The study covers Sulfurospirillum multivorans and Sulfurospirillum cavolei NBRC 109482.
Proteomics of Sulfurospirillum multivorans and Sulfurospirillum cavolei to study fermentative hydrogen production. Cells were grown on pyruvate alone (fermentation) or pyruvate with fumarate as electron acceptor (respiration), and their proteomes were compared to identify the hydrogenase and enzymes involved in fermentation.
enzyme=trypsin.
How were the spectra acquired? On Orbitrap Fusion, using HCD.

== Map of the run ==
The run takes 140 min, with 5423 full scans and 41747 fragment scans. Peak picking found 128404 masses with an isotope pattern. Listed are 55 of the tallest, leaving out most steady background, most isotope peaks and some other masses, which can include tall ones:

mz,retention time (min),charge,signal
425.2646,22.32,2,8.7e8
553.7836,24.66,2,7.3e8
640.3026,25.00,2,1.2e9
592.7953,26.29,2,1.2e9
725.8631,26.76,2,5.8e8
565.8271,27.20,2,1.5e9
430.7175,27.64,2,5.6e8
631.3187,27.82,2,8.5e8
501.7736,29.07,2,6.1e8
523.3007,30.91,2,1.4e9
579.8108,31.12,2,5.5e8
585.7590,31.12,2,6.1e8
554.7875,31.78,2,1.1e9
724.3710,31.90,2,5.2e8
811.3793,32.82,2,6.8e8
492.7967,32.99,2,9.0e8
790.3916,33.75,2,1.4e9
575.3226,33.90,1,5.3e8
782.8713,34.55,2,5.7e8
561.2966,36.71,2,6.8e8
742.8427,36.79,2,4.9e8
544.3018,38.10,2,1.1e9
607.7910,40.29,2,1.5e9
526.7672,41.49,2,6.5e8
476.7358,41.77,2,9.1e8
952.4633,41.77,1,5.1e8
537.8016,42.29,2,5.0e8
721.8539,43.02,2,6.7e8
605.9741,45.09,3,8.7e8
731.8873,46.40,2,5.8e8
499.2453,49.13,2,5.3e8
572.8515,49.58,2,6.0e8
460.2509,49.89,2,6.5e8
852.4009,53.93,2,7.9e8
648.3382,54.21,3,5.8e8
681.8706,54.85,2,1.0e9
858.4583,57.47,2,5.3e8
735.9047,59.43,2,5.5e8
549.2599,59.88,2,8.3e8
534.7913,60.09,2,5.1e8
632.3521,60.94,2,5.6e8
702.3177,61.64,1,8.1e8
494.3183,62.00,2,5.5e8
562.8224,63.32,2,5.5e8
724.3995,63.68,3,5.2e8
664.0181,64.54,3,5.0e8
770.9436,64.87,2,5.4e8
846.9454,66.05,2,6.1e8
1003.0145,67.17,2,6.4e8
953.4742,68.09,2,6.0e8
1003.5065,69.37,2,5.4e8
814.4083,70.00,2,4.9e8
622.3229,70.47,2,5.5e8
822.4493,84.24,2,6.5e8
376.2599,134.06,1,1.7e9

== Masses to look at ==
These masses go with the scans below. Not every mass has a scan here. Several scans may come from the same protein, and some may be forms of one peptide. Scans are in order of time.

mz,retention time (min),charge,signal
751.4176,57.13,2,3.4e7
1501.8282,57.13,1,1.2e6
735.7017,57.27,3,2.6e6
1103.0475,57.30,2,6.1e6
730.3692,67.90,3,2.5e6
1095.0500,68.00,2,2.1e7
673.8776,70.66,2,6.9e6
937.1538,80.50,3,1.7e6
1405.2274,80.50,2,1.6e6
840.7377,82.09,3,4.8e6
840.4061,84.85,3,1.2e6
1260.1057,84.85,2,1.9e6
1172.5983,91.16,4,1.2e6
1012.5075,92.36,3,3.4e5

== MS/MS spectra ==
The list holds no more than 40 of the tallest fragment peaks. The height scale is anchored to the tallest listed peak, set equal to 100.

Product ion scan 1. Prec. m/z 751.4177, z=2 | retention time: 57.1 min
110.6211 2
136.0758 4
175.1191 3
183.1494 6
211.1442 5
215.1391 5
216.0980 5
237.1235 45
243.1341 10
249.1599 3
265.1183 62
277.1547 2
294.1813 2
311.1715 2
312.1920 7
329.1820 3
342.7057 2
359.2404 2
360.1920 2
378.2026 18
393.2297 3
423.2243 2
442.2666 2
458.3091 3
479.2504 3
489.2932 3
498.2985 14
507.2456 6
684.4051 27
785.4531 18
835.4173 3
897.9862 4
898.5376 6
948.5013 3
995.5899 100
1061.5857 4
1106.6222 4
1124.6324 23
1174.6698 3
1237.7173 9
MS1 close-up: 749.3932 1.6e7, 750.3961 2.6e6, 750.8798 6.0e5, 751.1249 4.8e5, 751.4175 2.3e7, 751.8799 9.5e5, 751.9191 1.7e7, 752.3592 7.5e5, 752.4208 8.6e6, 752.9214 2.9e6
Fragment annotation: 136.0758 Y immonium; 175.1191 y1; 183.1494 int PI-CO; 211.1442 int PI; 215.1391 int IT; 237.1235 a2; 243.1341 int IE; 249.1599 int YI-CO; 265.1183 b2; 277.1547 int YI; 294.1813 int PIT-H2O; 312.1920 int PIT; 342.7057 y6++; 359.2404 y3; 360.1920 b3-H2O; 378.2026 b3; 393.2297 y7++; 458.3091 y4; 479.2504 a4; 489.2932 y9-H2O++; 498.2985 y9++; 507.2456 b4; 684.4051 y6; 785.4531 y7; 898.5376 y8; 995.5899 y9; 1106.6222 y10-H2O; 1124.6324 y10; 1237.7173 y11
Assignment: TYIEPITPEVIAR, probability 99%
From: Carbamoyl phosphate synthase large chain (carB, A0AA86E1A4)

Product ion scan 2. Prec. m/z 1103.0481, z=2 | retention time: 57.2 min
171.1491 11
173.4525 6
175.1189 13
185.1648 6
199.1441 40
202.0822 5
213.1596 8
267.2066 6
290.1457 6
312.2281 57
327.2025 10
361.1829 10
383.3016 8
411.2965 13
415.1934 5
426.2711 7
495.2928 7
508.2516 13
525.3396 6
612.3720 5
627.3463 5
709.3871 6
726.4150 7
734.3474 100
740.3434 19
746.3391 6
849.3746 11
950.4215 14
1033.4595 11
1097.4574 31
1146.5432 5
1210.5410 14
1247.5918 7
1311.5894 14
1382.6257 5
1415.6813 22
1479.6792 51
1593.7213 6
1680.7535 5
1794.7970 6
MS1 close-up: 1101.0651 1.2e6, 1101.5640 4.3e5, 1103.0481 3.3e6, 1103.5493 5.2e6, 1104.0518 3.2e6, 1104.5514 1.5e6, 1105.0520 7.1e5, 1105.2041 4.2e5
Fragment annotation: 171.1491 a2; 175.1189 y1; 185.1648 int VL-CO; 199.1441 b2; 202.0822 int NS; 213.1596 int VL; 290.1457 y2; 312.2281 b3; 327.2025 int LVN; 361.1829 y3; 383.3016 a4; 411.2965 b4; 415.1934 int VNSN; 426.2711 int VLVN; 508.2516 y4; 525.3396 b5; 612.3720 b6; 709.3871 b7-NH3; 726.4150 b7; 734.3474 y6; 740.3434 y13++; 849.3746 y7; 950.4215 y8; 1033.4595 y9-CH4SO; 1097.4574 y9; 1146.5432 y10-CH4SO; 1210.5410 y10; 1247.5918 y11-CH4SO; 1311.5894 y11; 1382.6257 y12; 1415.6813 y13-CH4SO; 1479.6792 y13; 1593.7213 y14; 1680.7535 y15; 1794.7970 y16
Assignment: VVLVNSNPATIM(+15.99)TDPEFADR, probability 99%
From: Carbamoyl phosphate synthase large chain (carB, A0AA86E1A4)

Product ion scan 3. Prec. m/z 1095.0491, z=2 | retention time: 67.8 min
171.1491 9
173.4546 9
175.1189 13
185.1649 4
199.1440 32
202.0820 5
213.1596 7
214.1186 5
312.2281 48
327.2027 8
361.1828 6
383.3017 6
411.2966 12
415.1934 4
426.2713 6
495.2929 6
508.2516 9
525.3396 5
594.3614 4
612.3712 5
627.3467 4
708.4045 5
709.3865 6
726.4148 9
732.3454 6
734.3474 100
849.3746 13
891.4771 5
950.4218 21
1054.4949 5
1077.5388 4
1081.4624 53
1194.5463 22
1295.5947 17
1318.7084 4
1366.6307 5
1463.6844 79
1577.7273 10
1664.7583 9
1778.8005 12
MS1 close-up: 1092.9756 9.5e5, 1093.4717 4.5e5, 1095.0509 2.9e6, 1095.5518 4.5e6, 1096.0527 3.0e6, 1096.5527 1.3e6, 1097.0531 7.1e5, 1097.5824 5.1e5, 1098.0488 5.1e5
Compared with scan 2, this peptide measures about 16.00 Da lighter. Shared peaks include that scan's b6, b7, y1, y3, y4, y6, y7 and y8. Shifted by that mass: that scan's y9 to 1081.4624, y10 to 1194.5463, y11 to 1295.5947, y12 to 1366.6307, y13 to 1463.6844.
Fragment annotation: 171.1491 a2; 175.1189 y1; 185.1649 int VL-CO; 199.1440 b2; 202.0820 int NS; 213.1596 int VL; 214.1186 int VN; 312.2281 b3; 327.2027 int LVN; 361.1828 y3; 383.3017 a4; 411.2966 b4; 415.1934 int VNSN; 426.2713 int VLVN; 508.2516 y4; 525.3396 b5; 594.3614 b6-H2O; 612.3712 b6; 708.4045 b7-H2O; 709.3865 b7-NH3; 726.4148 b7; 732.3454 y13++; 734.3474 y6; 849.3746 y7; 950.4218 y8; 1081.4624 y9; 1194.5463 y10; 1295.5947 y11; 1366.6307 y12; 1463.6844 y13; 1577.7273 y14; 1664.7583 y15; 1778.8005 y16
Assignment: VVLVNSNPATIMTDPEFADR, probability 99%
From: Carbamoyl phosphate synthase large chain (carB, A0AA86E1A4)

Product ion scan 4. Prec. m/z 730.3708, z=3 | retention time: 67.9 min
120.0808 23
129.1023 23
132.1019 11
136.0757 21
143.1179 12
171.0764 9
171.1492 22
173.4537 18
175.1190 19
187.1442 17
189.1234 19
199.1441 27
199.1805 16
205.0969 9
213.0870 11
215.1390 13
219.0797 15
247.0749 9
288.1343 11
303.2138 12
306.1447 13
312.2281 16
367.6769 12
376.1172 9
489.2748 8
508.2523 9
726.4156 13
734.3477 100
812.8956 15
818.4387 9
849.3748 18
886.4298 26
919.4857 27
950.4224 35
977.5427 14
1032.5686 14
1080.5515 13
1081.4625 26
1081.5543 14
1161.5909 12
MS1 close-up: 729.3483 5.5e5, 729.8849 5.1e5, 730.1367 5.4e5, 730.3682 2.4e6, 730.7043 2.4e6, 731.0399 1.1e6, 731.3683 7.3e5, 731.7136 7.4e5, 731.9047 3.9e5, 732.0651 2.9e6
Same neutral mass as scan 3, at another charge and at about the same time. The peaks in common include scan 3's b3, b7, y1, y4, y6, y7, y8 and y9.
Fragment annotation: 120.0808 F immonium; 171.1492 a2; 175.1190 y1; 187.1442 int TI-CO; 199.1441 b2; 213.0870 int DP; 215.1390 int TI; 312.2281 b3; 367.6769 y6++; 508.2523 y4; 726.4156 b7; 734.3477 y6; 849.3748 y7; 950.4224 y8; 977.5427 b10-H2O; 1081.4625 y9
Assignment: VVLVNSNPATIMTDPEFADR, probability 90%
From: Carbamoyl phosphate synthase large chain (carB, A0AA86E1A4)

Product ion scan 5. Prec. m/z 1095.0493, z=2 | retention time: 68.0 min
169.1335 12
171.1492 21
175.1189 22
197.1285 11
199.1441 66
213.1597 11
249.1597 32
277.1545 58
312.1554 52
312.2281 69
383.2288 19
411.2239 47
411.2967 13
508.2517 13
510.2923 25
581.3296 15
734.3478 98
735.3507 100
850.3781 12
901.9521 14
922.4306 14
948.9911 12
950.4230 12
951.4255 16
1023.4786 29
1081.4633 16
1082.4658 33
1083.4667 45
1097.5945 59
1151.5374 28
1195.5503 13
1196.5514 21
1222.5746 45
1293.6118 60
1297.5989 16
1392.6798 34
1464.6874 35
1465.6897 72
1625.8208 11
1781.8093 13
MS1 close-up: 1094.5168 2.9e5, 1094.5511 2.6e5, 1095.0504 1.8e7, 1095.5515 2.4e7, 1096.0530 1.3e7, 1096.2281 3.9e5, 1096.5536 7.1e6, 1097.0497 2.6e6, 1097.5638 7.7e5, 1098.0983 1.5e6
The same precursor as scan 3 and at about the same time. Shared peaks include scan 3's b2, b3, b4, y1, y4, y6, y8 and y9.
Fragment annotation: 171.1492 a2; 175.1189 y1; 199.1441 b2; 312.2281 b3; 383.2288 int PATI; 411.2967 b4; 508.2517 y4; 734.3478 y6; 950.4230 y8; 1081.4633 y9
Assignment: VVLVNSNPATIMTDPEFADR, probability 90%
From: Carbamoyl phosphate synthase large chain (carB, A0AA86E1A4)

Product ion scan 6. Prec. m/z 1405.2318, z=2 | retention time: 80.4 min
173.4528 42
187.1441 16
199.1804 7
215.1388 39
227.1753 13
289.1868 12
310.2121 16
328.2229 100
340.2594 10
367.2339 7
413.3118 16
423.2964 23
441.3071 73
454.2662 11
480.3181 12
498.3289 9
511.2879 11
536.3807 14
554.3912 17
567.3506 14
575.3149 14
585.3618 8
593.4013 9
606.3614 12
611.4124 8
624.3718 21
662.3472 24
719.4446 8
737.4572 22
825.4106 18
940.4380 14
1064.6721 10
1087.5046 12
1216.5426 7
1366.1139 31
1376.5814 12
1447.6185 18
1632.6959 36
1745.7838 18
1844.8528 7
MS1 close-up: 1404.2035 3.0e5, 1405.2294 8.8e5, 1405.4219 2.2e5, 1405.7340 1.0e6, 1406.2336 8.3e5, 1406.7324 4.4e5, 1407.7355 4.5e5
Fragment annotation: 187.1441 a2; 199.1804 int IL-CO; 215.1388 b2; 227.1753 int IL; 289.1868 y3; 310.2121 b3-H2O; 328.2229 b3; 340.2594 int ILL; 367.2339 int GPIV; 413.3118 a4; 423.2964 b4-H2O; 441.3071 b4; 480.3181 int PIVIG; 536.3807 b5-H2O; 554.3912 b5; 575.3149 y6; 593.4013 b6-H2O; 611.4124 b6; 662.3472 y7; 737.4572 b8-H2O; 825.4106 y8; 940.4380 y9; 1064.6721 b11; 1087.5046 y10; 1216.5426 y11; 1376.5814 y12; 1447.6185 y13; 1632.6959 y15; 1745.7838 y16; 1844.8528 y17
Assignment: TILLIGSGPIVIGQAC(+57.02)EFDYSGTQAAK, probability 99%
From: Carbamoyl phosphate synthase large chain (carB, A0AA86E1A4)

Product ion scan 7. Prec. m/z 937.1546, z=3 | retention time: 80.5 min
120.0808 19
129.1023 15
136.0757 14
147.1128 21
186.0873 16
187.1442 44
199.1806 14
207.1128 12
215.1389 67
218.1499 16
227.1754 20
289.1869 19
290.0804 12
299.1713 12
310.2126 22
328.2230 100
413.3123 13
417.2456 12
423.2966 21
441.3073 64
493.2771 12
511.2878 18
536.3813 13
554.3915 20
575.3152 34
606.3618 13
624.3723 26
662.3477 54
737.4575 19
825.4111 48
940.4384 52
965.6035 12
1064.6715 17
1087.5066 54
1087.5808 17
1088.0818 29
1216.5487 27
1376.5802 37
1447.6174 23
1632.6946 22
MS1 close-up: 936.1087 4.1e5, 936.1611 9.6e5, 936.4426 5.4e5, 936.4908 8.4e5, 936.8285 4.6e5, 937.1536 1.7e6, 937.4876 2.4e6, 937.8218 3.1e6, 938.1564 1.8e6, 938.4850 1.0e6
Same neutral mass as scan 6, in a different charge state and at about the same time. Shared peaks include that scan's y7, y8, y9, y10, y11, y12, y13 and y15.
Fragment annotation: 120.0808 F immonium; 129.1023 y1-H2O; 136.0757 Y immonium; 147.1128 y1; 186.0873 int GQ; 187.1442 a2; 199.1806 int IL-CO; 215.1389 b2; 218.1499 y2; 227.1754 int IL; 289.1869 y3; 290.0804 int C(+57.02)E; 299.1713 int IGQ; 310.2126 b3-H2O; 328.2230 b3; 413.3123 a4; 417.2456 y4; 423.2966 b4-H2O; 441.3073 b4; 536.3813 b5-H2O; 554.3915 b5; 575.3152 y6; 662.3477 y7; 737.4575 b8-H2O; 825.4111 y8; 940.4384 y9; 965.6035 b10; 1064.6715 b11; 1087.5066 y10; 1216.5487 y11; 1376.5802 y12; 1447.6174 y13; 1632.6946 y15
Assignment: TILLIGSGPIVIGQAC(+57.02)EFDYSGTQAAK, probability 99%
From: Carbamoyl phosphate synthase large chain (carB, A0AA86E1A4)

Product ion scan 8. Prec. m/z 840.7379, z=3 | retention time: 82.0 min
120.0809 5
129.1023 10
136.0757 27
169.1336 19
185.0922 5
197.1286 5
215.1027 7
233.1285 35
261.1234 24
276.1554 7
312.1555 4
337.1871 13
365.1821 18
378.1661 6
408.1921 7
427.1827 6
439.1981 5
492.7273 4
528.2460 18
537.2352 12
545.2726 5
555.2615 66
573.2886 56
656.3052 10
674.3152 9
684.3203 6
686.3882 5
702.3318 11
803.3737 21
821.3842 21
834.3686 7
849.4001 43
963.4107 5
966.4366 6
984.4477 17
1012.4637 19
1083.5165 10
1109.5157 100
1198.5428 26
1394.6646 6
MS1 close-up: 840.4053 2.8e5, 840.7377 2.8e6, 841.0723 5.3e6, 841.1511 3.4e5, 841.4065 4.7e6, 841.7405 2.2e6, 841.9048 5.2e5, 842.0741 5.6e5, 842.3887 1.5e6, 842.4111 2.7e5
Fragment annotation: 129.1023 y1-H2O; 136.0757 Y immonium; 276.1554 y2; 528.2460 b5-H2O; 803.3737 y14++
Assignment: IGM(+15.99)DLPISAYAYNLEEAYAAAEK isolated at M+1, probability 35%
From: Carbamoyl phosphate synthase large chain (carB, A0AA86E1A4), if the peptide is right

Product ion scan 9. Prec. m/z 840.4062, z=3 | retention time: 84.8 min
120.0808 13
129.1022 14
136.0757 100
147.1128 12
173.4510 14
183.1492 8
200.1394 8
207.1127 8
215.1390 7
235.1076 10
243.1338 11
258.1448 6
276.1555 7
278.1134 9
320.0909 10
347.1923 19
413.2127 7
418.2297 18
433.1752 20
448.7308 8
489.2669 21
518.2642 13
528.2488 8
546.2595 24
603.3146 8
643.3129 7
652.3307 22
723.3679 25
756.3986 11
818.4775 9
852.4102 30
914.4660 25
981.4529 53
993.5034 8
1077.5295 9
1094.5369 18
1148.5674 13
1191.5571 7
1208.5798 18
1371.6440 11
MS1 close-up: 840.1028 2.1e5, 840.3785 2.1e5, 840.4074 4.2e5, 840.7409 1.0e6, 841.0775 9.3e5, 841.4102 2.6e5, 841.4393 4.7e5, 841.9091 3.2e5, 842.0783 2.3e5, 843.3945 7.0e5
Fragment annotation: 129.1022 y1-H2O; 136.0757 Y immonium; 147.1128 y1; 207.1127 int AY-CO; 215.1390 int LE-CO; 235.1076 int AY; 243.1338 int LE; 258.1448 y2-H2O; 276.1555 y2; 278.1134 int YN; 320.0909 int GM(+15.99)D; 347.1923 y3; 418.2297 y4; 433.1752 b4; 489.2669 y5; 518.2642 a5; 528.2488 b5-H2O; 546.2595 b5; 603.3146 int PISAYA; 643.3129 b6; 652.3307 y6; 723.3679 y7; 756.3986 b7; 852.4102 y8; 914.4660 b9; 981.4529 y9; 1077.5295 b10; 1094.5369 y10; 1148.5674 b11; 1191.5571 y11-NH3; 1208.5798 y11; 1371.6440 y12
Assignment: IGM(+15.99)DLPISAYAYNLEEAYAAAEK, probability 99%
From: Carbamoyl phosphate synthase large chain (carB, A0AA86E1A4)

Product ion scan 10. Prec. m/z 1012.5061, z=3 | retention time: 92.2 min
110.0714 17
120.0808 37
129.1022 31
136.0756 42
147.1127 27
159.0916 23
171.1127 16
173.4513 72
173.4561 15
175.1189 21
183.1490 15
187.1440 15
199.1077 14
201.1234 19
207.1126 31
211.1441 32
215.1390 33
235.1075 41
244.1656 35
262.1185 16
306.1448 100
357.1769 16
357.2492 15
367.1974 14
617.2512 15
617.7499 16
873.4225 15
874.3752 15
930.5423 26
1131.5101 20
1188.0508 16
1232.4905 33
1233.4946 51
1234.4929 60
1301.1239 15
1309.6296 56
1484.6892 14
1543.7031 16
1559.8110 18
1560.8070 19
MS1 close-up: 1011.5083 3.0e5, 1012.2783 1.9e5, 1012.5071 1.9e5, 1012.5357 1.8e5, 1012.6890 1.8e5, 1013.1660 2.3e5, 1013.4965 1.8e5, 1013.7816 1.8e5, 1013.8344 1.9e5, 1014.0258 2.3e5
Fragment annotation: -
Assignment: unknown

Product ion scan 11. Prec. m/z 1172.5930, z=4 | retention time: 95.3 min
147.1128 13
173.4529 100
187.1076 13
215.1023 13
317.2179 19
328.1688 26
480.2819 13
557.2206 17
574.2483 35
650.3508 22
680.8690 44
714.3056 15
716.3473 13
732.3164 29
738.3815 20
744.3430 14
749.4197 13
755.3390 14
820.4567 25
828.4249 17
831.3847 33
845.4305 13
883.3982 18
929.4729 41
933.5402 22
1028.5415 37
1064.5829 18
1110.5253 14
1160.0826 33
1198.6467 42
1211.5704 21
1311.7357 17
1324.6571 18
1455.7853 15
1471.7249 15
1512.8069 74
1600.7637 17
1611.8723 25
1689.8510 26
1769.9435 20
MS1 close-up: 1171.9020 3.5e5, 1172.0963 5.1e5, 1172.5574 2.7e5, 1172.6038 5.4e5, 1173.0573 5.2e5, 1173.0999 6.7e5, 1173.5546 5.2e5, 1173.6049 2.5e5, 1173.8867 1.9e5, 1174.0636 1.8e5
Fragment annotation: -
Assignment: none found
Part of the spectrum fits: MPVMDGIEFLTNIQSMNEFK (2+), giving 147.1128 y1; 328.1688 b3; 744.3430 b7; 755.3390 y6; 883.3982 y7; 1110.5253 y9; 1211.5704 y10; 1324.6571 y11; 1471.7249 y12; 1600.7637 y13

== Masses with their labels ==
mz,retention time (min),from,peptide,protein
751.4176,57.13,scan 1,TYIEPITPEVIAR,carB
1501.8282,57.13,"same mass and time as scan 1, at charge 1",TYIEPITPEVIAR,carB
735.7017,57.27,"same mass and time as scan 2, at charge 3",VVLVNSNPATIM(+15.99)TDPEFADR,carB
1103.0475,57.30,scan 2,VVLVNSNPATIM(+15.99)TDPEFADR,carB
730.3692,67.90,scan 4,VVLVNSNPATIMTDPEFADR,carB
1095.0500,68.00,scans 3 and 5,VVLVNSNPATIMTDPEFADR,carB
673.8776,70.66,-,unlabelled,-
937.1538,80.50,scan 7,TILLIGSGPIVIGQAC(+57.02)EFDYSGTQAAK,carB
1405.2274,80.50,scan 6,TILLIGSGPIVIGQAC(+57.02)EFDYSGTQAAK,carB
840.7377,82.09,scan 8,IGM(+15.99)DLPISAYAYNLEEAYAAAEK isolated at M+1 (only a guess),"carB, if the peptide is right"
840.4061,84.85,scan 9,IGM(+15.99)DLPISAYAYNLEEAYAAAEK,carB
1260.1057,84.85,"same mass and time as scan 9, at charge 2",IGM(+15.99)DLPISAYAYNLEEAYAAAEK,carB
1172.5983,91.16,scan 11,unlabelled,-
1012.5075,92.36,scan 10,unlabelled,-

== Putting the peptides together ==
- Scans 1, 2, 3, 4, 5, 6, 7 and 9: 4 peptides of Carbamoyl phosphate synthase large chain (carB, A0AA86E1A4). These scans cover residues 9-35, 44-76 and 137-159 of its 1085 residues. Scan 8 may belong here too.